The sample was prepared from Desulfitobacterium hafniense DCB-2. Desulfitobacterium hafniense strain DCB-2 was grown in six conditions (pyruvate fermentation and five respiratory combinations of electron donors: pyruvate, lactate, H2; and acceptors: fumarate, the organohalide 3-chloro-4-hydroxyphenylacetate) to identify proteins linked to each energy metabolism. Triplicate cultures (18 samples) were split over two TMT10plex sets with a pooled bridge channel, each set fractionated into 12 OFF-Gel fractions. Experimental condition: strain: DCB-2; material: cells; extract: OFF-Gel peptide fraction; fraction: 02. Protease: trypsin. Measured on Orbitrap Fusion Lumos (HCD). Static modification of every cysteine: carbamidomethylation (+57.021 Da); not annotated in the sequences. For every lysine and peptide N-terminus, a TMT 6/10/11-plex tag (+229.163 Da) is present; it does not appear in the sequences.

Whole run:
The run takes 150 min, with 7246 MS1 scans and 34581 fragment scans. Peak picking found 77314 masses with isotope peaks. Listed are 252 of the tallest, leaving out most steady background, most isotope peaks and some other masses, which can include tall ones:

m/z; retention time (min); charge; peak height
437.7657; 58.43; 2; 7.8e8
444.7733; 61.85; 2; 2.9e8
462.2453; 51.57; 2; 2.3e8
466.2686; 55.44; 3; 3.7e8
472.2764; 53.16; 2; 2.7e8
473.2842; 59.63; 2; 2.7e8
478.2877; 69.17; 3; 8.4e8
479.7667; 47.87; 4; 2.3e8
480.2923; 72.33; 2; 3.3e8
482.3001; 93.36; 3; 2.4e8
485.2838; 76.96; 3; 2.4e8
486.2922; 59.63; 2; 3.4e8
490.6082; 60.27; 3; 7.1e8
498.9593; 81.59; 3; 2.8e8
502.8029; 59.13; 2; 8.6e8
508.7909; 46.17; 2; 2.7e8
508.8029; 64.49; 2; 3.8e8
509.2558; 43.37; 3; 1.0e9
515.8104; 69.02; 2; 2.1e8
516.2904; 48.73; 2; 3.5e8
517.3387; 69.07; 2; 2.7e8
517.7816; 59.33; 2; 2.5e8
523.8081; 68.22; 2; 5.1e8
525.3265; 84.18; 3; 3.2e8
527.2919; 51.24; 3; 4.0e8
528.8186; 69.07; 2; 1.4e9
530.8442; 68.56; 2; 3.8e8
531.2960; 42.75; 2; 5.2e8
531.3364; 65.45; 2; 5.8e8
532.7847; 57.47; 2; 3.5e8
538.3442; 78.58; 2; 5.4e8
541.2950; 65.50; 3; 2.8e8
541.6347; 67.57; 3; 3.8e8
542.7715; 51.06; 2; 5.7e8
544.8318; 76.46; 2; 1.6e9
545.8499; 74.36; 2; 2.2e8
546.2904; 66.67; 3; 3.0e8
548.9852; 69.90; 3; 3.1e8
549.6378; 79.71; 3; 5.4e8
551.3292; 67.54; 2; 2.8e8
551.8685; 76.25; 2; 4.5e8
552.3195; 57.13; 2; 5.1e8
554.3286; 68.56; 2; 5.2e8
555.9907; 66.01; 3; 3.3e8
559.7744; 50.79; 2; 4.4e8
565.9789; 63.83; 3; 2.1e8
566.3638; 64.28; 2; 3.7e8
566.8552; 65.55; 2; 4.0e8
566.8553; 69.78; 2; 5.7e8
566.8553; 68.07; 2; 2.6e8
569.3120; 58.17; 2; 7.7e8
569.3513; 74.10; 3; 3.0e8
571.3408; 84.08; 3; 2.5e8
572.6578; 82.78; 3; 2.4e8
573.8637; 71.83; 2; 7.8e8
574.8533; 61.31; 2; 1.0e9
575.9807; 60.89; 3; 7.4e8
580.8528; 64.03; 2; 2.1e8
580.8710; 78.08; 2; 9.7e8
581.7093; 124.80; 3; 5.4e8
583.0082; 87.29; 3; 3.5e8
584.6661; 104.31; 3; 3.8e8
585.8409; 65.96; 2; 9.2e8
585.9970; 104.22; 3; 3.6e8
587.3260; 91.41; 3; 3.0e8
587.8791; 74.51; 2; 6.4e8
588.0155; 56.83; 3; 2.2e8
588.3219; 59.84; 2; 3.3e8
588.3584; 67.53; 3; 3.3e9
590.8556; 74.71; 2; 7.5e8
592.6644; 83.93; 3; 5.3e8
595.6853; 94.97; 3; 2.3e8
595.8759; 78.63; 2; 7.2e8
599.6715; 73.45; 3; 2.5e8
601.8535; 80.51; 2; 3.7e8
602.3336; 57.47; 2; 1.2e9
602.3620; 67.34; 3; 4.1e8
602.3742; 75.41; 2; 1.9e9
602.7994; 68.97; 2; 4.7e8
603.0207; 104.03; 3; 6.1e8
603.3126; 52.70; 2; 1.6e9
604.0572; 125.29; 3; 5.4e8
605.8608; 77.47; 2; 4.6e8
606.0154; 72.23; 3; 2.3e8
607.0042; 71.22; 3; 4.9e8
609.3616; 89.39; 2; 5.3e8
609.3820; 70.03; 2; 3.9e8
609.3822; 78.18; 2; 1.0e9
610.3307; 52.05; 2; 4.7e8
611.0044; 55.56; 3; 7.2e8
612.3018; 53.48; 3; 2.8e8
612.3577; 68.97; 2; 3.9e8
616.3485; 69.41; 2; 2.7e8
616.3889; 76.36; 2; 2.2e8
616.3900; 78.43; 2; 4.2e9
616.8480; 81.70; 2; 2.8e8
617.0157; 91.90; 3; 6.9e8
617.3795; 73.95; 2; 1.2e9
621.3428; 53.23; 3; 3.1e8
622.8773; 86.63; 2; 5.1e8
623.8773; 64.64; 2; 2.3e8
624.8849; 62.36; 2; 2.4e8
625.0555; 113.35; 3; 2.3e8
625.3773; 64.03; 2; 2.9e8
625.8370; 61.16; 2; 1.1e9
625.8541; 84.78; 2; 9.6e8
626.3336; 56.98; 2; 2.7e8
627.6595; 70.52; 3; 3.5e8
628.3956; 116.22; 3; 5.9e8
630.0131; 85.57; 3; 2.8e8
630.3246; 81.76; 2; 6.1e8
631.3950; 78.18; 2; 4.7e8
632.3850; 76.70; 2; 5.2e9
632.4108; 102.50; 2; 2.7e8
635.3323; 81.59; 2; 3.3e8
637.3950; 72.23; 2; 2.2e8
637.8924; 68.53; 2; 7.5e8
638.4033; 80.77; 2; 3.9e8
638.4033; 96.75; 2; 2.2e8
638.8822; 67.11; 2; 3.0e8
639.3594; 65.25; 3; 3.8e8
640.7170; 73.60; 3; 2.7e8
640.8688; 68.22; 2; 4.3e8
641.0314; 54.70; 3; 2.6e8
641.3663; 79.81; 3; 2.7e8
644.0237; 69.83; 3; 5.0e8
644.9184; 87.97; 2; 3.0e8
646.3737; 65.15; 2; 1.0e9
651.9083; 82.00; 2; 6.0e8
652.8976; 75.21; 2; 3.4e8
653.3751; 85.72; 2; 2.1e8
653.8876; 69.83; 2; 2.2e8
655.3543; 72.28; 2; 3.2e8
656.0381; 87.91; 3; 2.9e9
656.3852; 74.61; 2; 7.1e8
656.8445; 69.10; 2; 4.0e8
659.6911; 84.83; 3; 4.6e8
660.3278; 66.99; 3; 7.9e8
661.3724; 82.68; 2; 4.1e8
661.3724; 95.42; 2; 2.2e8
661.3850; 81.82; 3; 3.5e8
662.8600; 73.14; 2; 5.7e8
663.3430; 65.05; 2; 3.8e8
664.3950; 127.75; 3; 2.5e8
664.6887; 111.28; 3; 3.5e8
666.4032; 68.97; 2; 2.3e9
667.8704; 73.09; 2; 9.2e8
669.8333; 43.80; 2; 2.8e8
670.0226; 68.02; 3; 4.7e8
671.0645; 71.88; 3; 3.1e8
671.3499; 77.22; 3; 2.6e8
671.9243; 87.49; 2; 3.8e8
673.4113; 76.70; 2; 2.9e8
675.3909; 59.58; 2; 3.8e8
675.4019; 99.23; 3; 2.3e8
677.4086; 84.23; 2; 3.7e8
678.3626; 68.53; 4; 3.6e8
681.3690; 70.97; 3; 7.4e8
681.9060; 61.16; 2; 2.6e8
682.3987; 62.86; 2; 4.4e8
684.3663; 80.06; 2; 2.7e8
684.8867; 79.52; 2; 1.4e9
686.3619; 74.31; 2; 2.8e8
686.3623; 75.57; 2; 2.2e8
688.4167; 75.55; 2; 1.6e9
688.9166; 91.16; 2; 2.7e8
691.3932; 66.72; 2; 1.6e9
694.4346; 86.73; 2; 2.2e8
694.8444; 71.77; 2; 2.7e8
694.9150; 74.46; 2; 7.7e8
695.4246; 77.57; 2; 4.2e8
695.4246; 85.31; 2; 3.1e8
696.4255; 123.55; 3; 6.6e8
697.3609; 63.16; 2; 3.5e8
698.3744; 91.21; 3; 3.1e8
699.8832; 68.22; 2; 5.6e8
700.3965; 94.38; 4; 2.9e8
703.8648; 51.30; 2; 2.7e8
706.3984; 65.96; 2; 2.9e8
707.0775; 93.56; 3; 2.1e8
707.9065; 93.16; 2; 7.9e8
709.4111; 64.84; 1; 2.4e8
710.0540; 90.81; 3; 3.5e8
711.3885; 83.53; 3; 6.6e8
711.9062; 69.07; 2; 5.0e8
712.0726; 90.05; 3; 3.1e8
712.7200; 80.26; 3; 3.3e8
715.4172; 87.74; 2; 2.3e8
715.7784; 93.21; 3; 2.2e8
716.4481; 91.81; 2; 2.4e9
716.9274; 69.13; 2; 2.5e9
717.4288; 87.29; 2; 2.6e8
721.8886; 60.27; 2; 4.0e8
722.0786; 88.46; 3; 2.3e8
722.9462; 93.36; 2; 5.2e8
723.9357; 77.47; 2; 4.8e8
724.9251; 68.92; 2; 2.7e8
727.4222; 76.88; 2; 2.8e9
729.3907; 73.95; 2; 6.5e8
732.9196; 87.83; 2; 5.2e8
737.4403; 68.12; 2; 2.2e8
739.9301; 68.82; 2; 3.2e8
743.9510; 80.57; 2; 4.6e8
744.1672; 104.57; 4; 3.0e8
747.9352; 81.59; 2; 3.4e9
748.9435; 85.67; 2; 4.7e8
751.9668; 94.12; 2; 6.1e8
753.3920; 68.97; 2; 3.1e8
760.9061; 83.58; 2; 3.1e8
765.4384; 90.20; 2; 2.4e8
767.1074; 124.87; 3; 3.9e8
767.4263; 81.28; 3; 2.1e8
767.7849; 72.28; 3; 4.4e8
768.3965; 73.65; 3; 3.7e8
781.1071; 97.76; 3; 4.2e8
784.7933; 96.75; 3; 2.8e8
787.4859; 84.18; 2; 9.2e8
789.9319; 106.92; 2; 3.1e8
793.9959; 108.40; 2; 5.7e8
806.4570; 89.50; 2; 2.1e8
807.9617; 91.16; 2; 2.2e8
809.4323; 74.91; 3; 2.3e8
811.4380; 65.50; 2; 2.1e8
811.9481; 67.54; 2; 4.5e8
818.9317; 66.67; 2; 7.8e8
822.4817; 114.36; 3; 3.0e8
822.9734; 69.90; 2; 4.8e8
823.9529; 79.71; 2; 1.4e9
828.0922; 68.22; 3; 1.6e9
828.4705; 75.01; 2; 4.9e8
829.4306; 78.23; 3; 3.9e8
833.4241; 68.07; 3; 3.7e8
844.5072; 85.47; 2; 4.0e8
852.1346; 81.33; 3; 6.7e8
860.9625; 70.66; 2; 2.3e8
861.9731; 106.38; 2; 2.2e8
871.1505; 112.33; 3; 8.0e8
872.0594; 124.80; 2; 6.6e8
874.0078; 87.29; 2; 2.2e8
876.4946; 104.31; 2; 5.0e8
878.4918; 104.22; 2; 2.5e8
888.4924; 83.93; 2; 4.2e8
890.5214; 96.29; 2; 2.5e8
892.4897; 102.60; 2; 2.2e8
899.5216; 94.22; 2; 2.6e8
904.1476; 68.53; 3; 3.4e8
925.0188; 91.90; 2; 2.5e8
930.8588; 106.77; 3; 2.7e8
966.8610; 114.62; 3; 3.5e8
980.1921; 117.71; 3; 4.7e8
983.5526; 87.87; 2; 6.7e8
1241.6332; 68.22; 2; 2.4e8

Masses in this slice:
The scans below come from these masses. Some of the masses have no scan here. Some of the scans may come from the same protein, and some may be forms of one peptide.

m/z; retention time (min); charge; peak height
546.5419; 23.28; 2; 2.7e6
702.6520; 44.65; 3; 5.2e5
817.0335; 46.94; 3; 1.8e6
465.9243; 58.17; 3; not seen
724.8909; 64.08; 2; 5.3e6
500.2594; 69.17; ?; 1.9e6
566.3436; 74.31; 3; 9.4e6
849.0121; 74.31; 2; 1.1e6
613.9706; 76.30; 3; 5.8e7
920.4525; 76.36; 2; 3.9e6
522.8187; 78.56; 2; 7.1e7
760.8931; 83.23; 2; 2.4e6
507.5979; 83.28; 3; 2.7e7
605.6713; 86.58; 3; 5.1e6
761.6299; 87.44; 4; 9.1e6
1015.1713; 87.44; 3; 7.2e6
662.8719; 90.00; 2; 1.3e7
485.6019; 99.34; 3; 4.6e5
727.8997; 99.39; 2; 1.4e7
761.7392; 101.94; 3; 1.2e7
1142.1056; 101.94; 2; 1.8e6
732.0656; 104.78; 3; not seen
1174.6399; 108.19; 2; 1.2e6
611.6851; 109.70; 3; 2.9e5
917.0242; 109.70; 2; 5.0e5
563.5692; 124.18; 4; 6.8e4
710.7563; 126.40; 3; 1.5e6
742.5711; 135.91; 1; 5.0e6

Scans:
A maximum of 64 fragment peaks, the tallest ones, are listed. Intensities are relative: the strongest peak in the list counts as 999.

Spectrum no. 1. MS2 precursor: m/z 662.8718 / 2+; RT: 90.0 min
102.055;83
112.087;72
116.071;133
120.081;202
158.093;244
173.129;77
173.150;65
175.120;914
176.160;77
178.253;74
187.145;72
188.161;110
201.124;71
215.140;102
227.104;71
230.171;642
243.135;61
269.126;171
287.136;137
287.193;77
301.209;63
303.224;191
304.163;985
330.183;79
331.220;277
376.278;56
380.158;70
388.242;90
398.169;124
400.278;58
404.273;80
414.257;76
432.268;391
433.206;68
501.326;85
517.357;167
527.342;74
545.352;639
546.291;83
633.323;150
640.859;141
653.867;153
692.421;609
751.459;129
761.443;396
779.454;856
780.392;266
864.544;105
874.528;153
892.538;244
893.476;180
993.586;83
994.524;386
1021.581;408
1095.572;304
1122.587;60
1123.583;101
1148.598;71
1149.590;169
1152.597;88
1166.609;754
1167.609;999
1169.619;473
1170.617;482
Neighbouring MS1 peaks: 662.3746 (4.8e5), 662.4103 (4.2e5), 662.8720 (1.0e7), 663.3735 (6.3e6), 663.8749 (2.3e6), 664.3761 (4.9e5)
Peak identities: y(2) = 304.16 | y(1) = 175.12 | b(5) = 779.45 | whole tag = 230.17 | b(3) = 545.35 | b(4) = 692.42 | b(7) = 1021.58 | b(5)-H2O = 761.44 | b(2) = 432.27 | y(8) = 994.52 | b(1) = 331.22 | y(6) = 780.39 | b(6) = 892.54 | y(1)-NH3 = 158.09 | imm(F) = 120.08 | a(1) = 303.22 | y(7) = 893.48 | a(3) = 517.36 | b(6)-H2O = 874.53 | prec-H2O^2+ = 653.87 | y(5) = 633.32 | y(2)-NH3 = 287.14 | a(5) = 751.46 | a(6) = 864.54 | int TL = 215.14 | a(7) = 993.59 | y(4) = 546.29 | imm(E) = 102.06 | a(2) = 404.27 | int SL-CO = 173.13 | b(2)-H2O = 414.26 | b(3)-H2O = 527.34 | imm(R-NH3) = 112.09 | int TL-CO = 187.15 | int SL = 201.12 | y(3) = 433.21 | int LE = 243.14
Candidate: TTLFSLEER (almost certain, 99%)

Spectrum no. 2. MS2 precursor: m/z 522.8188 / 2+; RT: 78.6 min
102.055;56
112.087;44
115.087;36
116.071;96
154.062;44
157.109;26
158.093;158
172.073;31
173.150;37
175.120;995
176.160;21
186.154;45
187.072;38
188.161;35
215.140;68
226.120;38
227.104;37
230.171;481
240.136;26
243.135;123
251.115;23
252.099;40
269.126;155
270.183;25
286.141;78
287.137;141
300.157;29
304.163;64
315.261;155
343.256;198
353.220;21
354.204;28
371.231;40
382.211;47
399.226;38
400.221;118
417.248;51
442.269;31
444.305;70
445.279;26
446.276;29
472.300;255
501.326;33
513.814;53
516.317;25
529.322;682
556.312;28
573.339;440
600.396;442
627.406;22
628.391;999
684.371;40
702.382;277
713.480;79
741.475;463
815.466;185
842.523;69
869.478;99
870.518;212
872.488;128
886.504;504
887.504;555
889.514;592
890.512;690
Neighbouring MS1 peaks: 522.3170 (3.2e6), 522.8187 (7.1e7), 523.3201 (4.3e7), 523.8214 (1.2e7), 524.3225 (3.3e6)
Peak identities: b(4) = 628.39 | y(1) = 175.12 | b(3) = 529.32 | whole tag = 230.17 | b(5) = 741.48 | a(4) = 600.40 | y(5) = 573.34 | y(6) = 702.38 | b(2) = 472.30 | b(6) = 870.52 | b(1) = 343.26 | y(1)-NH3 = 158.09 | a(1) = 315.26 | y(2)-NH3 = 287.14 | int LE = 243.14 | y(3)-NH3 = 400.22 | a(5) = 713.48 | int EGV = 286.14 | a(2) = 444.31 | a(6) = 842.52 | int LE-CO = 215.14 | y(2) = 304.16 | imm(E) = 102.06 | prec-H2O^2+ = 513.81 | y(3) = 417.25 | imm(R-NH3) = 112.09 | y(6)-H2O = 684.37 | int EG = 187.07 | int EGVL = 399.23 | a(3) = 501.33 | y(5)-NH3 = 556.31 | y(1)-H2O = 157.11 | y(4) = 516.32 | int GVL = 270.18
Candidate: LEGVLER (almost certain, 99%)

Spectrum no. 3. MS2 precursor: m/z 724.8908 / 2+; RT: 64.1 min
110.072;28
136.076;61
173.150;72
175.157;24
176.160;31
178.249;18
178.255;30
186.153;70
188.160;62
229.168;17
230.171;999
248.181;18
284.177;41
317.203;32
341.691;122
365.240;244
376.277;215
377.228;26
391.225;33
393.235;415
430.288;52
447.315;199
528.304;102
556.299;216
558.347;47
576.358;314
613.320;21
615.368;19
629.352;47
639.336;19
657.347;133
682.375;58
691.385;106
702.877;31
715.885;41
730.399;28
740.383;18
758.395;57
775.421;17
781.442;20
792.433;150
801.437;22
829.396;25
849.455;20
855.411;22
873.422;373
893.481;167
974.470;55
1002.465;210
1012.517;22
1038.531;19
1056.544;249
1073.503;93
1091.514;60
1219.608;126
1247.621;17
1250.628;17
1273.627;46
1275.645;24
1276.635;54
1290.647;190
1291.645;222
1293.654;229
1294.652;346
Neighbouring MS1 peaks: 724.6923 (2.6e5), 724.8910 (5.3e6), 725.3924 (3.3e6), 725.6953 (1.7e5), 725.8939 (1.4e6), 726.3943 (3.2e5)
Peak identities: whole tag = 230.17 | b(1) = 393.24 | b(5) = 873.42 | y(3) = 576.36 | y(7) = 1056.54 | a(1) = 365.24 | b(2) = 556.30 | y(1) = 376.28 | b(6) = 1002.47 | y(2) = 447.32 | y(6) = 893.48 | y(5) = 792.43 | b(3) = 657.35 | y(4) = 691.39 | a(2) = 528.30 | b(7) = 1073.50 | imm(Y) = 136.08 | b(4) = 758.40 | a(6) = 974.47 | y(2)-NH3 = 430.29 | y(3)-H2O = 558.35 | a(3) = 629.35 | prec-H2O^2+ = 715.89 | a(4) = 730.40 | b(5)-H2O = 855.41 | y(7)-H2O = 1038.53 | b(3)-H2O = 639.34 | b(4)-H2O = 740.38
Candidate: YYTTDEAK (almost certain, 99%)

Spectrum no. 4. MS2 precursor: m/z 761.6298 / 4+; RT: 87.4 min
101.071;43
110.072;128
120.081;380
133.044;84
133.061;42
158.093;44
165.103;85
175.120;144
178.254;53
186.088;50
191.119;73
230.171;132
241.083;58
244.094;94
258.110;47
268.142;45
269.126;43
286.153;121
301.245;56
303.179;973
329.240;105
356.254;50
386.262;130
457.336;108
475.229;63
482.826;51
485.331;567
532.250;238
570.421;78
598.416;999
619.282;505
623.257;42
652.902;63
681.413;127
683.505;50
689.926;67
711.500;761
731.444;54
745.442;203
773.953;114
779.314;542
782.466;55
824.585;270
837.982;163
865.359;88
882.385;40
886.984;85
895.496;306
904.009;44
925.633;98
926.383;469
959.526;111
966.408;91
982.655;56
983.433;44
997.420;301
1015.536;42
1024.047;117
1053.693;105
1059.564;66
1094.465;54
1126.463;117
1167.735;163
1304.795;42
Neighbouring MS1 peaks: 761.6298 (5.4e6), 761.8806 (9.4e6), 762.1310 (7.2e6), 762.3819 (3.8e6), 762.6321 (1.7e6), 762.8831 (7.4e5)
Peak identities: b(4) = 598.42 | y(2) = 303.18 | b(5) = 711.50 | b(3) = 485.33 | y(7) = 779.31 | y(6) = 619.28 | y(8) = 926.38 | imm(F) = 120.08 | b(16)^2+ = 895.50 | y(9) = 997.42 | b(6) = 824.59 | y(5) = 532.25 | b(13)^2+ = 745.44 | b(15)^2+ = 837.98 | b(10) = 1167.74 | y(1) = 175.12 | whole tag = 230.17 | b(2) = 386.26 | imm(H) = 110.07 | b(12)^2+ = 681.41 | y(2)-NH3 = 286.15 | b(18)^2+ = 1024.05 | y(10) = 1126.46 | b(14)^2+ = 773.95 | b(17)^2+ = 959.53 | a(3) = 457.34 | b(1) = 329.24 | b(9) = 1053.69 | b(7) = 925.63 | int QD = 244.09 | b(16)-NH3^2+ = 886.98 | imm(C(cam)) = 133.04 | a(4) = 570.42 | b(19)^2+ = 1059.56 | y(4) = 475.23 | b(11)^2+ = 652.90 | a(1) = 301.25 | b(8) = 982.66 | int AN = 186.09 | a(5) = 683.51 | int QE = 258.11 | y(1)-NH3 = 158.09 | imm(Q) = 101.07 | b(18)-NH3^2+ = 1015.54 | b(11) = 1304.80
Candidate: VGVIILTGANHGQGQDQEAFCSGGDQR (almost certain, 99%)

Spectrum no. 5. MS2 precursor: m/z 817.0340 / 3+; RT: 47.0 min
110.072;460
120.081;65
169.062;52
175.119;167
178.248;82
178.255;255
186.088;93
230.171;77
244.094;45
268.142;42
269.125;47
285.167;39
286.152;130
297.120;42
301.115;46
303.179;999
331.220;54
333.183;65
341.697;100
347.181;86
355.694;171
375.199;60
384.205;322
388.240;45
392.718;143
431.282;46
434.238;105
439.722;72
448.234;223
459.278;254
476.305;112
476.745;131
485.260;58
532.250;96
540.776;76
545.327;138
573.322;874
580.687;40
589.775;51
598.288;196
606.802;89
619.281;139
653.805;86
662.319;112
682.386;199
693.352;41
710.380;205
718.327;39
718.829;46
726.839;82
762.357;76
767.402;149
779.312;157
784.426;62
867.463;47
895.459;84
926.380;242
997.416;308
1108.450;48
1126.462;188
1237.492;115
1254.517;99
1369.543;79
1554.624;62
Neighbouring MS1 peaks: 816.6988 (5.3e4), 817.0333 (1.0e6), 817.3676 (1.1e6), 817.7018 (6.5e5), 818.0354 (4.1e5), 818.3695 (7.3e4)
Compared with scan 4, the neutral mass is about 594.41 Da lighter. Shared peaks include that scan's y(1), y(2), y(5), y(6), y(7), y(8), y(9) and y(10). Shifted by that mass: scan 4's b(7) to 331.22 (b(1) here), b(8) to 388.24 (b(2) here), b(9) to 459.28 (b(3) here), b(10) to 573.32 (b(4) here), b(11) to 710.38 (b(5) here).
Peak identities: y(2) = 303.18 | b(4) = 573.32 | imm(H) = 110.07 | b(6)^2+ = 384.21 | y(9) = 997.42 | b(3) = 459.28 | y(8) = 926.38 | b(7)^2+ = 448.23 | b(5) = 710.38 | a(5) = 682.39 | b(10)^2+ = 598.29 | y(10) = 1126.46 | b(5)^2+ = 355.69 | y(1) = 175.12 | y(7) = 779.31 | b(6) = 767.40 | y(6) = 619.28 | a(4) = 545.33 | b(8)^2+ = 476.75 | y(2)-NH3 = 286.15 | y(11)-NH3 = 1237.49 | b(11)^2+ = 662.32 | y(11) = 1254.52 | y(5) = 532.25 | int AN = 186.09 | b(5)-NH3^2+ = 347.18 | b(11)-NH3^2+ = 653.81 | b(7) = 895.46 | b(12)^2+ = 726.84 | y(12) = 1369.54 | whole tag = 230.17 | b(13)^2+ = 762.36 | b(9)^2+ = 540.78 | b(7)-NH3^2+ = 439.72 | imm(F) = 120.08 | y(14) = 1554.62 | b(6)-H2O^2+ = 375.20 | b(1) = 331.22 | b(10)-NH3^2+ = 589.78 | y(10)-H2O = 1108.45 | a(7) = 867.46 | b(12)-NH3^2+ isotope = 718.83 | a(3) = 431.28 | int GQD = 301.12 | int QD = 244.09 | b(2) = 388.24 | b(5)-NH3 = 693.35 | y(2)-H2O = 285.17 | b(12)-NH3^2+ = 718.33
Candidate: TGANHGQGQDQEAFCSGGDQR (almost certain, 99%)

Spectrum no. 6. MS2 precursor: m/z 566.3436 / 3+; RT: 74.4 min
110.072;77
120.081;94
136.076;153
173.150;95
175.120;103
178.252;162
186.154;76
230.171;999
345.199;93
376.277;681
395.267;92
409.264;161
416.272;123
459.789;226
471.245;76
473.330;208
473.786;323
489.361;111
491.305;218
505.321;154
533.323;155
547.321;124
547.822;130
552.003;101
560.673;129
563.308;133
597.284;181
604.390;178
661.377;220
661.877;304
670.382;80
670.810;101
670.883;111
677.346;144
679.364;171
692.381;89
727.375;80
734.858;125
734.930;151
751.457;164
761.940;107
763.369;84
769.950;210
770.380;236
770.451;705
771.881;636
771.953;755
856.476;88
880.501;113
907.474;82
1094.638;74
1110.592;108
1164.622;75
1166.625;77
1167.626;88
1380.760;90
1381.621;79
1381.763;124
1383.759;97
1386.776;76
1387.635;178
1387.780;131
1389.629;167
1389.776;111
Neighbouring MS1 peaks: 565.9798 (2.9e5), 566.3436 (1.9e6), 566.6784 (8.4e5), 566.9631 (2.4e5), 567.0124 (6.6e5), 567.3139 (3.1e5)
Peak identities: whole tag = 230.17 | y(1) = 376.28 | b(4)^2+ = 473.79 | b(7)^2+ isotope = 661.88 | b(7)^2+ = 661.38 | y(2) = 491.31 | y(3) = 604.39 | y(4) = 751.46 | b(3)^2+ = 409.26 | b(5)^2+ isotope = 547.82 | prec-NH3^3+ = 560.67 | b(5)^2+ = 547.32 | y(5) = 880.50 | y(7) = 1110.59 | imm(F) = 120.08
Candidate: KTEEFLDK (almost certain, 99%)

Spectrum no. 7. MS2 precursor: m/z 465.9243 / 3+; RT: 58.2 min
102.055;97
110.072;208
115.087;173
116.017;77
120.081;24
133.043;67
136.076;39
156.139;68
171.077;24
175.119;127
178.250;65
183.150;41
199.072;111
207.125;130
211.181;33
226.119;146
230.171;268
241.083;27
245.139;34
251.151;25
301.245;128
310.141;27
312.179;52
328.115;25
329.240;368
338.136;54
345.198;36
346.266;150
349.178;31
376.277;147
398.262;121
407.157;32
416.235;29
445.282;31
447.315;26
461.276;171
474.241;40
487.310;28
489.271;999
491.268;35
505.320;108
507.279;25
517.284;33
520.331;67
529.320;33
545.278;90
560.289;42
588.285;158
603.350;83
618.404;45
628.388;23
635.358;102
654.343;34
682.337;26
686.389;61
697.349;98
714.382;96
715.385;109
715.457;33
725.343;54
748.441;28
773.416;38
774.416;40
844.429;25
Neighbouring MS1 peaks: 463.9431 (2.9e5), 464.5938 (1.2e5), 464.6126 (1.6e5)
Peak identities: -
Candidate: unknown

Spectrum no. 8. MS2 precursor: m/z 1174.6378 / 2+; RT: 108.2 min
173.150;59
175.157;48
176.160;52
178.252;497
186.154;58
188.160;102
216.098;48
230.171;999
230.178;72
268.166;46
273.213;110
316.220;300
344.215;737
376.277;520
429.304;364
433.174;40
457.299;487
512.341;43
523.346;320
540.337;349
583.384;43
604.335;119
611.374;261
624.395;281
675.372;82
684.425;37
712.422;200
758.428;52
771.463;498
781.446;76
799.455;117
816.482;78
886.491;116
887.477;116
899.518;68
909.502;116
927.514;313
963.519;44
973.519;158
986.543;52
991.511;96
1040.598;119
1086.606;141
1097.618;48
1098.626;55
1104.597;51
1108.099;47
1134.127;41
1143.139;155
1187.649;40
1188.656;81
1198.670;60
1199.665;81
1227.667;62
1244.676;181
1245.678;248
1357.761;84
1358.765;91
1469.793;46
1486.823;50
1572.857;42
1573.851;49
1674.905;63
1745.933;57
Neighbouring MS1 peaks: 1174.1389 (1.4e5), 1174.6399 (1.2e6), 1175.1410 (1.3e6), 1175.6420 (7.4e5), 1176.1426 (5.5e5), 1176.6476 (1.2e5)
Peak identities: -
Candidate: no reliable match

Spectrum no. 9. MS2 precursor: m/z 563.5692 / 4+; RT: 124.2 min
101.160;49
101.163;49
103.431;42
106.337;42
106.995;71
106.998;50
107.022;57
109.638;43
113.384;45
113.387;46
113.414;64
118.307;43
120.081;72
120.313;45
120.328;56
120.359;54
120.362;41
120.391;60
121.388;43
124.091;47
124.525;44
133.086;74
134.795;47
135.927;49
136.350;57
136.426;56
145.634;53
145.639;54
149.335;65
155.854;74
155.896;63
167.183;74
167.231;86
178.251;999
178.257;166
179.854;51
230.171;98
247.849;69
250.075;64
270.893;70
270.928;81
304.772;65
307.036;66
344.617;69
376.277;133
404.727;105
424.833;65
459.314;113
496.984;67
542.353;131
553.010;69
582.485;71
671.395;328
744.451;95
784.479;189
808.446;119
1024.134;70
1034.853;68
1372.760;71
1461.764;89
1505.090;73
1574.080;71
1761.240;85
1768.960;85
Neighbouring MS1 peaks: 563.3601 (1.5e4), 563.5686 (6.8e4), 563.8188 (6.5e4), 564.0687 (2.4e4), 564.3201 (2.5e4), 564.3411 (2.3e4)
Peak identities: b(5) = 671.40 | b(6) = 784.48 | y(1) = 376.28 | b(4) = 542.35 | y(5) = 808.45 | y(2)-CH4SO = 459.31 | y(5)^2+ = 404.73 | whole tag = 230.17 | y(5)-CH4SO = 744.45 | imm(F) = 120.08
Candidate: AGLAELLAQFAEPSTM[Oxidation]K (highly likely, 90%)

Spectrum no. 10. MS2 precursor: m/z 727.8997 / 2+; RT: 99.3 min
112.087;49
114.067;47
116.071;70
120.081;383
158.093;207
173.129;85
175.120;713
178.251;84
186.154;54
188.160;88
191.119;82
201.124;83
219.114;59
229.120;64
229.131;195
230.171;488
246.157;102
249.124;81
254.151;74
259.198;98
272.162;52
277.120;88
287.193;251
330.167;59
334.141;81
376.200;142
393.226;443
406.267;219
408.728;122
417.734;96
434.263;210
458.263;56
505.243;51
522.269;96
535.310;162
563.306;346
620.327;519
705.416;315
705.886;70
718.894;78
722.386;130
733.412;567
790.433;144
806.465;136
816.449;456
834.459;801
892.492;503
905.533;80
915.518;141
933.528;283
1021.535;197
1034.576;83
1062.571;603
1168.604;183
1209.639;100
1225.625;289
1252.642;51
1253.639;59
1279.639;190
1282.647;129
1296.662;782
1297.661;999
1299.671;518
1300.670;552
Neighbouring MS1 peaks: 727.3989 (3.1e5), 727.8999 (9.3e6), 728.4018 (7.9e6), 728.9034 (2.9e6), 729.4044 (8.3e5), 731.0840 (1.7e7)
Peak identities: b(6) = 834.46 | y(1) = 175.12 | b(8) = 1062.57 | b(5) = 733.41 | b(4) = 620.33 | y(8) = 892.49 | whole tag = 230.17 | b(6)-H2O = 816.45 | y(3) = 393.23 | imm(F) = 120.08 | b(3) = 563.31 | a(5) = 705.42 | b(7) = 933.53 | b(1) = 287.19 | a(2) = 406.27 | b(2) = 434.26 | y(1)-NH3 = 158.09 | y(9) = 1021.54 | y(2)-NH3 = 229.13 | y(10) = 1168.60 | a(3) = 535.31 | y(3)-NH3 = 376.20 | b(7)-H2O = 915.52 | a(6) = 806.47 | y(6) = 722.39 | y(2) = 246.16 | b(9) = 1209.64 | a(1) = 259.20 | y(4) = 522.27 | int FE = 277.12 | int TV-CO = 173.13 | int TV = 201.12 | a(8) = 1034.58 | int FA-CO = 191.12 | int FEG = 334.14 | int FE-CO = 249.12 | a(7) = 905.53 | prec-H2O^2+ = 718.89 | int GLT-H2O = 254.15 | int VE = 229.12 | int FA = 219.11 | int TVE = 330.17 | int GLT = 272.16 | y(4)-NH3 = 505.24 | imm(R-NH3) = 112.09
Candidate: GFEGLTVEFAR (almost certain, 99%)

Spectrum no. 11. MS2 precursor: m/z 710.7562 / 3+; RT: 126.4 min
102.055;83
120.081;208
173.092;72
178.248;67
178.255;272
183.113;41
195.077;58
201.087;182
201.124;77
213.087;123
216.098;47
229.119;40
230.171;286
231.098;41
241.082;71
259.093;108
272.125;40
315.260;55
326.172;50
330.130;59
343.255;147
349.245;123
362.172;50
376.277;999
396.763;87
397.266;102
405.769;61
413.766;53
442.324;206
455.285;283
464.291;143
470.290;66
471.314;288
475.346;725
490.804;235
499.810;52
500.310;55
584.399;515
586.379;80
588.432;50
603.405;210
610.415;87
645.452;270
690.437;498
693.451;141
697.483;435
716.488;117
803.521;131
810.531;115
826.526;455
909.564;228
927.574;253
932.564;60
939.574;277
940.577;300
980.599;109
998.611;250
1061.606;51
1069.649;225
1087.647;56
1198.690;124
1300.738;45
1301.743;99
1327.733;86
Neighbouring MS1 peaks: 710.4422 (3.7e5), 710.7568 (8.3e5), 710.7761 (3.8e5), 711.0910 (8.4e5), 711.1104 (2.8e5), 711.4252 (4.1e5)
Peak identities: y(1) = 376.28 | y(2) = 475.35 | b(3) = 584.40 | y(4) = 690.44 | b(5) = 826.53 | b(4) = 697.48 | b(2) = 471.31 | whole tag = 230.17 | b(6) = 927.57 | b(7) = 998.61 | b(6)-H2O = 909.56 | b(8) = 1069.65 | y(3) = 603.41 | int AE = 201.09 | b(1) = 343.26 | y(5) = 803.52 | b(9) = 1198.69 | int ET-H2O = 213.09 | b(7)-H2O = 980.60 | int EE = 259.09 | b(10) = 1327.73 | imm(E) = 102.06 | y(3)-NH3 = 586.38 | int LS = 201.12 | int TA = 173.09 | int EE-H2O = 241.08 | y(6) = 932.56 | int AEE = 330.13 | a(1) = 315.26 | y(7) = 1061.61 | int SQ = 216.10 | int ET = 231.10 | int LS-H2O = 183.11 | int AAE = 272.13
Candidate: IQLLETAAEELSQVK (almost certain, 99%)

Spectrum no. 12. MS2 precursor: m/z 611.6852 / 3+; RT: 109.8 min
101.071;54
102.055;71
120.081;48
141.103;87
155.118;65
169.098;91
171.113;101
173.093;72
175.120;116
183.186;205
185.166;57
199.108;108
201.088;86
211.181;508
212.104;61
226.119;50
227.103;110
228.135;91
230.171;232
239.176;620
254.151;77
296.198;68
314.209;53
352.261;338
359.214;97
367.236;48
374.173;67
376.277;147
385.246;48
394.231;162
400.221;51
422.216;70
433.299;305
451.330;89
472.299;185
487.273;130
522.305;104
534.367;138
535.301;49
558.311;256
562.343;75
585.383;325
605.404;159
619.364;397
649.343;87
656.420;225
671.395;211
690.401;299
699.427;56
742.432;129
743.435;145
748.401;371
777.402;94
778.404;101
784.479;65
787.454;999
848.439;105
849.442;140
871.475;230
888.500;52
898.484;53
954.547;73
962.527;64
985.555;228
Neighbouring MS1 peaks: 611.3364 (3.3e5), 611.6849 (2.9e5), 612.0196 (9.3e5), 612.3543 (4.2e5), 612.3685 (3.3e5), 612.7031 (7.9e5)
Peak identities: y(6) = 748.40 | b(3) = 585.38 | whole tag = 230.17 | b(4) = 656.42 | b(2) = 472.30 | y(1) = 175.12 | y(4) = 522.31 | b(1) = 359.21 | b(7)-H2O = 954.55 | imm(E) = 102.06 | b(5) = 784.48 | y(8) = 962.53 | imm(Q) = 101.07 | imm(F) = 120.08
Candidate: ELLAQSTIPEFLSR (almost certain, 99%)

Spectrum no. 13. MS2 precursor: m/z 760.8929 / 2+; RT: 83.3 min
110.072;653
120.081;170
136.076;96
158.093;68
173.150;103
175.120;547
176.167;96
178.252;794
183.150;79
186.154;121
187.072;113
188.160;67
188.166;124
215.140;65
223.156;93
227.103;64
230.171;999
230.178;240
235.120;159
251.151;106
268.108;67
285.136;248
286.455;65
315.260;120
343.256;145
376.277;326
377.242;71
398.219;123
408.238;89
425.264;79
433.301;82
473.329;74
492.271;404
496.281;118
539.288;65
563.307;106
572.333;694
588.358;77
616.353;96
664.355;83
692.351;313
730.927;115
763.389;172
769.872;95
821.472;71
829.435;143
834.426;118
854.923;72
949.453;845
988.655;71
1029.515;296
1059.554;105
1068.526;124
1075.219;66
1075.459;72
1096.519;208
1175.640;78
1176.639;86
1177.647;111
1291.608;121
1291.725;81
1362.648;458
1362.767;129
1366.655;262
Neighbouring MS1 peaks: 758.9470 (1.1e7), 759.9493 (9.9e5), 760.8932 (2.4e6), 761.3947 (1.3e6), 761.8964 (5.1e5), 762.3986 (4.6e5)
Peak identities: whole tag = 230.17 | b(7) = 949.45 | y(4) = 572.33 | imm(H) = 110.07 | y(1) = 175.12 | b(2) = 492.27 | b(4) = 692.35 | y(9) = 1029.52 | int FH = 285.14 | b(8) = 1096.52 | b(5) = 763.39 | imm(F) = 120.08 | y(7) = 829.44 | a(8) = 1068.53 | int FHI = 398.22 | b(6) = 834.43 | int DA = 187.07 | b(3) = 563.31 | int HI = 251.15 | int HI-CO = 223.16 | y(3)-NH3 = 408.24 | a(4) = 664.36 | y(3) = 425.26 | b(1) = 377.24 | y(1)-NH3 = 158.09
Candidate: FDAEAADFHIR (almost certain, 99%)

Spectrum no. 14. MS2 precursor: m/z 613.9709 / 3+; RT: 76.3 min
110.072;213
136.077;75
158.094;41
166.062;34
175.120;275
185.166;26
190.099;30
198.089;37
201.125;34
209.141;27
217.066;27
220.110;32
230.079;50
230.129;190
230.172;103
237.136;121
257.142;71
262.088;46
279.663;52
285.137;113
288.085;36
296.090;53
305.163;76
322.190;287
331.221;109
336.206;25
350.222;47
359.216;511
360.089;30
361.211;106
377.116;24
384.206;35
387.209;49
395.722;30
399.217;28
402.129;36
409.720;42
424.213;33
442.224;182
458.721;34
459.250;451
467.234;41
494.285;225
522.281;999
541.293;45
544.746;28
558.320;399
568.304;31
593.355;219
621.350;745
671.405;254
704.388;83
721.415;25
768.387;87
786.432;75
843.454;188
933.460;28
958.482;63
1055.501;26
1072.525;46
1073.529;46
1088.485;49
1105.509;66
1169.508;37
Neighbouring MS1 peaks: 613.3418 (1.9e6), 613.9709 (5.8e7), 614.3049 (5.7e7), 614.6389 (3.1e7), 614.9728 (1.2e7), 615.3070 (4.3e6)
Peak identities: b(2) = 522.28 | b(3) = 621.35 | b(1) = 359.22 | y(3) = 459.25 | y(4) = 558.32 | y(2) = 322.19 | y(1) = 175.12 | y(5) = 671.41 | a(2) = 494.29 | a(3) = 593.36 | imm(H) = 110.07 | y(3)^2+ = 230.13 | y(7) = 843.45 | y(3)-NH3 = 442.22 | int VH = 237.14 | int HF = 285.14 | a(1) = 331.22 | whole tag = 230.17 | b(4) = 768.39 | b(4)-CH4SO = 704.39 | y(2)-NH3 = 305.16 | y(6) = 786.43 | imm(Y) = 136.08 | int HF-CO = 257.14 | b(8)-CH4SO = 1105.51 | y(8) = 958.48 | y(4)^2+ = 279.66 | int ND = 230.08 | int IVH = 350.22 | y(9) isotope = 1073.53 | y(9) = 1072.53 | int M[Oxidation]N = 262.09 | y(4)-NH3 = 541.29 | y(1)-NH3 = 158.09 | b(8) = 1169.51 | int DGD = 288.09 | int NDGD = 402.13 | int VHF = 384.21 | b(6)-CH4SO = 933.46 | int VH-CO = 209.14 | y(9)-NH3 = 1055.50 | y(5)^2+ = 336.21 | int M[Oxidation]ND = 377.12
Candidate: EYVM[Oxidation]NDGDIVHFR (almost certain, 99%)

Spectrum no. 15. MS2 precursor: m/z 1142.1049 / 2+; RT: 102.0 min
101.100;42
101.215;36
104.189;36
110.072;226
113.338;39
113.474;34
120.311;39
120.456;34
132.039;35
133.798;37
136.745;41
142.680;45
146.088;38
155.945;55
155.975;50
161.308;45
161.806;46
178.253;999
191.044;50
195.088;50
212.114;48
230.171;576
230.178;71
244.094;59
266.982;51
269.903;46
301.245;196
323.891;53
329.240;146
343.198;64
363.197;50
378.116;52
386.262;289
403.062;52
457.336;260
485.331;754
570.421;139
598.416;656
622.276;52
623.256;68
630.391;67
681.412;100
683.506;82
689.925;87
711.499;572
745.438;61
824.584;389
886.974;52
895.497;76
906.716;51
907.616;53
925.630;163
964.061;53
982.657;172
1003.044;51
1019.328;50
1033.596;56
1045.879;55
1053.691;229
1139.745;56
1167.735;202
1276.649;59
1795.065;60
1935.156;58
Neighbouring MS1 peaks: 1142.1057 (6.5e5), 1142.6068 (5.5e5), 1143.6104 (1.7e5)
Relative to scan 4, this peptide measures about 760.29 Da lighter. Shared peaks include scan 4's b(6), b(7), b(8), b(9), b(10), b(12)^2+, b(13)^2+ and b(16)^2+.
Peak identities: b(3) = 485.33 | b(4) = 598.42 | whole tag = 230.17 | b(5) = 711.50 | b(6) = 824.58 | b(2) = 386.26 | a(3) = 457.34 | b(9) = 1053.69 | imm(H) = 110.07 | b(10) = 1167.74 | a(1) = 301.25 | b(8) = 982.66 | b(7) = 925.63 | b(1) = 329.24 | a(4) = 570.42 | b(12)^2+ = 681.41 | a(5) = 683.51 | b(16)^2+ = 895.50 | int LTGA = 343.20 | b(13)^2+ = 745.44 | int QD = 244.09 | a(10) = 1139.75 | b(7)-H2O = 907.62 | b(16)-NH3^2+ = 886.97 | int HG = 195.09
Candidate: VGVIILTGANHGQGQDQEAF (almost certain, 99%)

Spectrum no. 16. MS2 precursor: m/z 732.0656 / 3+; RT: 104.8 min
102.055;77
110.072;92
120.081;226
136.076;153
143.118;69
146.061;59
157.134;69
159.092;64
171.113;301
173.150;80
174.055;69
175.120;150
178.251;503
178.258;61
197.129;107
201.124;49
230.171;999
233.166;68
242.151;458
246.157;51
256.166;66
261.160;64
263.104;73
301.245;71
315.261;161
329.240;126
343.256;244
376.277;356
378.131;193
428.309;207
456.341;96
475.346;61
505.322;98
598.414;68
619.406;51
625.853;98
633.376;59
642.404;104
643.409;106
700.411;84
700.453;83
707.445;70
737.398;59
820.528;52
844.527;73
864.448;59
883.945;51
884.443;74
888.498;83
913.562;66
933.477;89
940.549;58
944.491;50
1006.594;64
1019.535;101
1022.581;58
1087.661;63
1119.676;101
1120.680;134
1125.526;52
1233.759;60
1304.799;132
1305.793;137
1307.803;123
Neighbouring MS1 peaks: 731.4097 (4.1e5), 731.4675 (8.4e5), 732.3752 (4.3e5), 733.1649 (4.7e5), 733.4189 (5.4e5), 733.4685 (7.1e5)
Peak identities: whole tag = 230.17 | imm(F) = 120.08 | b(2) = 428.31 | y(1) = 175.12 | b(1) = 329.24 | y(15)^2+ = 933.48 | imm(E) = 102.06 | y(14)^2+ isotope = 884.44 | a(1) = 301.25 | imm(W) = 159.09 | y(6) = 737.40 | b(6)-NH3 = 940.55 | y(14)^2+ = 883.95 | y(2) = 246.16
Candidate: VVPFERLEEETVTW[Trp->Kynurenin]AR (less likely, 35%); else anything else (more likely than not, 65%)

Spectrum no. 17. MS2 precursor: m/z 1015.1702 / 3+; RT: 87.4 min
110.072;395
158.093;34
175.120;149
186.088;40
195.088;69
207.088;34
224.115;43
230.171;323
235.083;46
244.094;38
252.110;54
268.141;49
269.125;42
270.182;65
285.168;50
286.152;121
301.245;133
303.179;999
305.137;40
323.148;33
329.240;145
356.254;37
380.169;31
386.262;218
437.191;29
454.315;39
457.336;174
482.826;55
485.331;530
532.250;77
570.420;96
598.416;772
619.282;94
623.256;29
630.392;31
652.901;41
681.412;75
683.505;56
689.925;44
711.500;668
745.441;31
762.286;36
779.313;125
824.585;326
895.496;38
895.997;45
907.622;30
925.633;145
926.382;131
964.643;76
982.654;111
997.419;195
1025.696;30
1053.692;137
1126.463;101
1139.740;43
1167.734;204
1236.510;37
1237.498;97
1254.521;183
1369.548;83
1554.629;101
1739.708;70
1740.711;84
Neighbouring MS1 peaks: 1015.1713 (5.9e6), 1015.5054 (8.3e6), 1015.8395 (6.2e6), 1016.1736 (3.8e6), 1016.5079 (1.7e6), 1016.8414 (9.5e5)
Same neutral mass as scan 4, at another charge and at about the same time. The peaks in common include that scan's y(1), y(2), y(5), y(6), y(7), y(8), y(9) and y(10).
Peak identities: y(2) = 303.18 | b(4) = 598.42 | b(5) = 711.50 | b(3) = 485.33 | imm(H) = 110.07 | b(6) = 824.59 | whole tag = 230.17 | b(2) = 386.26 | b(10) = 1167.73 | y(9) = 997.42 | y(11) = 1254.52 | a(3) = 457.34 | y(1) = 175.12 | b(7) = 925.63 | b(1) = 329.24 | b(9) = 1053.69 | a(1) = 301.25 | y(8) = 926.38 | y(7) = 779.31 | y(2)-NH3 = 286.15 | b(8) = 982.65 | y(14) = 1554.63 | y(10) = 1126.46 | y(11)-NH3 = 1237.50 | a(4) = 570.42 | y(6) = 619.28 | y(16) isotope = 1740.71 | y(12) = 1369.55 | y(5) = 532.25 | b(8)-H2O = 964.64 | b(12)^2+ = 681.41 | y(16) = 1739.71 | int HG = 195.09 | int GVI = 270.18 | a(5) = 683.51 | int NH = 252.11 | y(2)-H2O = 285.17 | b(16)^2+ isotope = 896.00 | a(10) = 1139.74 | int NH-CO = 224.12 | b(11)^2+ = 652.90 | int AN = 186.09 | int QD = 244.09 | b(16)^2+ = 895.50 | y(11)-H2O = 1236.51 | y(7)-NH3 = 762.29 | y(1)-NH3 = 158.09 | int ANH = 323.15 | int GANH = 380.17 | b(13)^2+ = 745.44 | a(9) = 1025.70 | b(7)-H2O = 907.62 | int NHGQ = 437.19
Candidate: VGVIILTGANHGQGQDQEAFCSGGDQR (almost certain, 99%)

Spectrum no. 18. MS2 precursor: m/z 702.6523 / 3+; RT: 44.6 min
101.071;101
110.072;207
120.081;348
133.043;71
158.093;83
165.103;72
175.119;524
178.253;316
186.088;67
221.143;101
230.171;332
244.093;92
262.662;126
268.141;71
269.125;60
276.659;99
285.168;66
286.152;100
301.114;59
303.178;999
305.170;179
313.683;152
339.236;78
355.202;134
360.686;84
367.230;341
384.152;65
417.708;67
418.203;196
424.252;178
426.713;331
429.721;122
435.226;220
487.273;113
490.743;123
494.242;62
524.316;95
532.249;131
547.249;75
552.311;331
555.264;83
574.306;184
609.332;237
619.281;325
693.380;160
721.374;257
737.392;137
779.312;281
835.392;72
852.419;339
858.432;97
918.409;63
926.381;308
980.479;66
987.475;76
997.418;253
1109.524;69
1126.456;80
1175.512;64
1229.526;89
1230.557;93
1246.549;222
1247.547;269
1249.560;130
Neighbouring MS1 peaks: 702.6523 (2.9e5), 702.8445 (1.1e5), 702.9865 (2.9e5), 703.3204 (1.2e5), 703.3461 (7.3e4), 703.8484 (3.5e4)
Compared with scan 5, the neutral mass is about 343.15 Da lighter. The peaks in common include that scan's y(1), y(2), y(5), y(6), y(7), y(8), y(9) and y(10). Shifted by that mass, divided by the ion's charge: scan 5's b(5) to 367.23 (b(1) here), b(6) to 424.25 (b(2) here), b(7) to 552.31 (b(3) here), b(7)^2+ to 276.66 (b(3)^2+ here), b(8)^2+ to 305.17 (b(4)^2+ here).
Peak identities: y(2) = 303.18 | y(1) = 175.12 | imm(F) = 120.08 | b(1) = 367.23 | b(6) = 852.42 | whole tag = 230.17 | b(3) = 552.31 | b(6)^2+ = 426.71 | y(6) = 619.28 | y(8) = 926.38 | y(7) = 779.31 | y(9) = 997.42 | b(4) = 609.33 | imm(H) = 110.07 | y(3) = 418.20 | b(4)^2+ = 305.17 | b(2) = 424.25 | b(5) = 737.39 | y(5) = 532.25 | b(7)^2+ = 490.74 | imm(Q) = 101.07 | y(2)-NH3 = 286.15 | b(3)^2+ = 276.66 | a(3) = 524.32 | int QD = 244.09 | b(5)-NH3^2+ = 360.69 | y(1)-NH3 = 158.09 | b(8)^2+ = 555.26 | y(10) = 1126.46 | a(1) = 339.24 | b(6)-NH3 = 835.39 | imm(C(cam)) = 133.04 | b(8) = 1109.52 | b(6)-H2O^2+ = 417.71 | int GQ = 186.09 | b(7) = 980.48 | y(2)-H2O = 285.17 | int GQD = 301.11
Candidate: HGQGQDQEAFCSGGDQR (almost certain, 99%)

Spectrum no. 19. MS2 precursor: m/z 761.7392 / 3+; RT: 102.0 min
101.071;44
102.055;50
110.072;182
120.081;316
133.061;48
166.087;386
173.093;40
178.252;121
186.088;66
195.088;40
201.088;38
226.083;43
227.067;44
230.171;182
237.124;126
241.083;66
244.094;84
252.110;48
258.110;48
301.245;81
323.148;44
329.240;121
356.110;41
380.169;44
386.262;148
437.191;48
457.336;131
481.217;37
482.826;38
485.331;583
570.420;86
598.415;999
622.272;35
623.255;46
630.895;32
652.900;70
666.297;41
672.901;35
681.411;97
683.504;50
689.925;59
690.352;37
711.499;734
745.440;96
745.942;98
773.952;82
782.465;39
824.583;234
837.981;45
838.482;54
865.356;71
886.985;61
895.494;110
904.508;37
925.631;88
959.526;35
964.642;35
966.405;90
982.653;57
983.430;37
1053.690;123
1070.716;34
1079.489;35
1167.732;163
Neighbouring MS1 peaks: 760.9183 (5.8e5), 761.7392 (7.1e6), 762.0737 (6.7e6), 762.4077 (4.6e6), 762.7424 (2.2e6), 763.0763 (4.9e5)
The same neutral mass as scan 15, at another charge and at about the same time. Recurring here: scan 15's b(6), b(7), b(8), b(9), b(10), b(12)^2+, b(13)^2+ and b(16)^2+.
Peak identities: b(4) = 598.42 | b(5) = 711.50 | b(3) = 485.33 | y(1) = 166.09 | imm(F) = 120.08 | b(6) = 824.58 | whole tag = 230.17 | imm(H) = 110.07 | b(10) = 1167.73 | b(2) = 386.26 | a(3) = 457.34 | y(2) = 237.12 | b(9) = 1053.69 | b(1) = 329.24 | b(16)^2+ = 895.49 | b(13)^2+ isotope = 745.94 | b(12)^2+ = 681.41 | b(13)^2+ = 745.44 | b(7) = 925.63 | a(4) = 570.42 | int QD = 244.09 | b(14)^2+ = 773.95 | a(1) = 301.25 | b(11)^2+ = 652.90 | int AN = 186.09 | b(16)-NH3^2+ = 886.99 | b(8) = 982.65 | b(15)^2+ isotope = 838.48 | imm(E) = 102.06 | a(5) = 683.50 | int NHGQ = 437.19 | int NH = 252.11 | int QE = 258.11 | b(15)^2+ = 837.98 | imm(Q) = 101.07 | int ANH = 323.15 | int GANH = 380.17 | int HG = 195.09 | int EA-CO = 173.09 | int EA = 201.09 | b(8)-H2O = 964.64 | b(17)^2+ = 959.53 | b(12)-NH3^2+ = 672.90
Candidate: VGVIILTGANHGQGQDQEAF (almost certain, 99%)

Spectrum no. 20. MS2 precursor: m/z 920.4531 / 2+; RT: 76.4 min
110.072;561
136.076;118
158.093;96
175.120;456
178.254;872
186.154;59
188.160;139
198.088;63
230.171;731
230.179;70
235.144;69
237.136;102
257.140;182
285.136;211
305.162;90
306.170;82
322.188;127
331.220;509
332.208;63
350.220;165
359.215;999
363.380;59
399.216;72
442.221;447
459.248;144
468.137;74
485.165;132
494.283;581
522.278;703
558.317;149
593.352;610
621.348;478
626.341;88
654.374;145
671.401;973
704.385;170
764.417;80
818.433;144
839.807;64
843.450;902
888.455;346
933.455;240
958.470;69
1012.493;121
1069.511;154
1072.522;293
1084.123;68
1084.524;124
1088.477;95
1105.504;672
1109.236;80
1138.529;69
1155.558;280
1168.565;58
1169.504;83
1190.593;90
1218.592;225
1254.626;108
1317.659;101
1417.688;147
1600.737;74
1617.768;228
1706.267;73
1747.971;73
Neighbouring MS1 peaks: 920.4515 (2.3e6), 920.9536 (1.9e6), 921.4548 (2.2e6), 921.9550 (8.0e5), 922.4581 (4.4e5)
The same neutral mass as scan 14, at another charge and at about the same time. The peaks in common include that scan's y(1), y(2), y(3), y(4), y(5), y(7), y(8) and y(9).
Peak identities: b(1) = 359.22 | y(5) = 671.40 | y(7) = 843.45 | whole tag = 230.17 | b(2) = 522.28 | b(8)-CH4SO = 1105.50 | a(3) = 593.35 | a(2) = 494.28 | imm(H) = 110.07 | a(1) = 331.22 | b(3) = 621.35 | y(1) = 175.12 | y(3)-NH3 = 442.22 | prec-CH4SO^2+ = 888.46 | y(9) = 1072.52 | y(10)-CH4SO = 1155.56 | b(6)-CH4SO = 933.46 | b(9)-CH4SO = 1218.59 | int HF = 285.14 | int HF-CO = 257.14 | b(4)-CH4SO = 704.39 | int IVH = 350.22 | y(4) = 558.32 | y(12)-CH4SO = 1417.69 | y(5)-NH3 = 654.37 | y(3) = 459.25 | b(5)-CH4SO = 818.43 | y(2) = 322.19 | imm(Y) = 136.08 | y(11)-CH4SO = 1254.63 | int VH = 237.14 | b(10)-CH4SO = 1317.66 | y(1)-NH3 = 158.09 | y(2)-NH3 = 305.16 | b(8) = 1169.50 | y(8) = 958.47
Candidate: EYVM[Oxidation]NDGDIVHFR (almost certain, 99%)

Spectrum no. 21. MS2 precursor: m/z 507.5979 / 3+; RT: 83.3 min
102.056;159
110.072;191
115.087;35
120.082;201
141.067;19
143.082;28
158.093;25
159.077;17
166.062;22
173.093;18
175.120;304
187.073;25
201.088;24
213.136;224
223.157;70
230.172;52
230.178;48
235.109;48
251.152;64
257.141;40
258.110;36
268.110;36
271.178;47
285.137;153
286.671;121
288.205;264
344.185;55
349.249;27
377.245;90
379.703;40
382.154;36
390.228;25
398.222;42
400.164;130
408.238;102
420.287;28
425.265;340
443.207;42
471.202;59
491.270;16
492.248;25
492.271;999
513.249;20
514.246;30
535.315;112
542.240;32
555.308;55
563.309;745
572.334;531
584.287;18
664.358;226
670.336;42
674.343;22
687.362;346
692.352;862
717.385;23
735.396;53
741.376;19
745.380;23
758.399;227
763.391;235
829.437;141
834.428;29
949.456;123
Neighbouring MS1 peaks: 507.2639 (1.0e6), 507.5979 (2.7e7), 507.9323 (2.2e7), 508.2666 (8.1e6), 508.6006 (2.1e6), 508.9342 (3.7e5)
Same neutral mass as scan 13, at another charge and at about the same time. Shared peaks include scan 13's b(4), b(5), b(6), b(7), y(1), y(3), y(4) and y(7).
Peak identities: b(2) = 492.27 | b(4) = 692.35 | b(3) = 563.31 | y(4) = 572.33 | y(5) = 687.36 | y(3) = 425.27 | y(1) = 175.12 | y(2) = 288.21 | b(5) = 763.39 | y(6) = 758.40 | a(4) = 664.36 | y(3)^2+ = 213.14 | imm(F) = 120.08 | imm(H) = 110.07 | imm(E) = 102.06 | int FH = 285.14 | y(7) = 829.44 | int DFH = 400.16 | b(7) = 949.46 | y(4)^2+ = 286.67 | a(3) = 535.32 | y(3)-NH3 = 408.24 | b(1) = 377.25 | int HI-CO = 223.16 | int HI = 251.15 | int ADFH = 471.20 | y(5)^2+ = 344.19 | y(4)-NH3 = 555.31 | a(5) = 735.40 | whole tag = 230.17 | y(2)-NH3 = 271.18 | y(5)-NH3 = 670.34 | int FHI = 398.22 | int FH-CO = 257.14 | y(6)^2+ = 379.70 | int AAD = 258.11 | int AA-CO = 115.09 | b(6) = 834.43 | int AA = 143.08 | a(1) = 349.25 | y(1)-NH3 = 158.09 | int DA = 187.07 | int AE = 201.09 | b(5)-H2O = 745.38 | b(4)-H2O = 674.34 | int DFHI = 513.25 | y(6)-NH3 = 741.38 | int AE-CO = 173.09 | int DA-CO = 159.08
Candidate: FDAEAADFHIR (almost certain, 99%)

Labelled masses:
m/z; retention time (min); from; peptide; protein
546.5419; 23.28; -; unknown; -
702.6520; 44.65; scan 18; HGQGQDQEAFCSGGDQR; menB
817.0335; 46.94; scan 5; TGANHGQGQDQEAFCSGGDQR; menB
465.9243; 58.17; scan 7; unknown; -
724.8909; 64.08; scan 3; YYTTDEAK; menB
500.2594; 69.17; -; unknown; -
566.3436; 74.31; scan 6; KTEEFLDK; Protein O-D-mannosyltransferase (B8FXR3)
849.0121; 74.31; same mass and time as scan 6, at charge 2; KTEEFLDK; Protein O-D-mannosyltransferase (B8FXR3)
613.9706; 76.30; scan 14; EYVM[Oxidation]NDGDIVHFR; ychF
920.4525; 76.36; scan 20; EYVM[Oxidation]NDGDIVHFR; ychF
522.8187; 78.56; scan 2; LEGVLER; Protein O-D-mannosyltransferase (B8FXR3)
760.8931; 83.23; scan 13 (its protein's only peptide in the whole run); FDAEAADFHIR; YlqD protein (B8FW12) (rests on one peptide)
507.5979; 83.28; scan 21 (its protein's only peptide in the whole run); FDAEAADFHIR; YlqD protein (B8FW12) (rests on one peptide)
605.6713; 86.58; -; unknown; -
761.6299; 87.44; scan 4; VGVIILTGANHGQGQDQEAFCSGGDQR; menB
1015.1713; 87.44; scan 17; VGVIILTGANHGQGQDQEAFCSGGDQR; menB
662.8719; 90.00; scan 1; TTLFSLEER; coaD
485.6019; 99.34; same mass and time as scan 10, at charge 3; GFEGLTVEFAR; coaD
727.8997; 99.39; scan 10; GFEGLTVEFAR; coaD
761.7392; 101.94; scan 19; VGVIILTGANHGQGQDQEAF; menB
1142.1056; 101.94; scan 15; VGVIILTGANHGQGQDQEAF; menB
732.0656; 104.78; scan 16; VVPFERLEEETVTW[Trp->Kynurenin]AR (only a guess); menB, if the peptide is right
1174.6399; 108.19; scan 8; unknown; -
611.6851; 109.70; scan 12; ELLAQSTIPEFLSR; Pyruvate phosphate dikinase PEP/pyruvate-binding (B8FPE4)
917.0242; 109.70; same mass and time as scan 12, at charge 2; ELLAQSTIPEFLSR; Pyruvate phosphate dikinase PEP/pyruvate-binding (B8FPE4)
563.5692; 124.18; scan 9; AGLAELLAQFAEPSTM[Oxidation]K; Pyruvate phosphate dikinase PEP/pyruvate-binding (B8FPE4)
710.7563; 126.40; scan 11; IQLLETAAEELSQVK; coaD
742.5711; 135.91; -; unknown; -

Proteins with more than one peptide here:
- Scans 1, 10 and 11: 3 peptides of Phosphopantetheine adenylyltransferase (coaD, B8FTK5). These scans cover residues 42-65 and 68-78 of its 163 residues.
- Scans 2 and 6: 2 peptides of Protein O-D-mannosyltransferase (Dhaf_4667, B8FXR3). These scans cover residues 25-32 and 68-74 of its 113 residues.
- Scans 3, 4, 5, 15, 17, 18 and 19: 5 peptides of 1,4-dihydroxy-2-naphthoyl-CoA synthase (menB, B8FTZ0). These scans cover residues 58-84 and 251-258 of its 279 residues. Scan 16 may belong here too.
- Scans 9 and 12: 2 peptides of Pyruvate phosphate dikinase PEP/pyruvate-binding (Dhaf_1622, B8FPE4). These scans cover residues 53-69 and 563-576 of its 891 residues.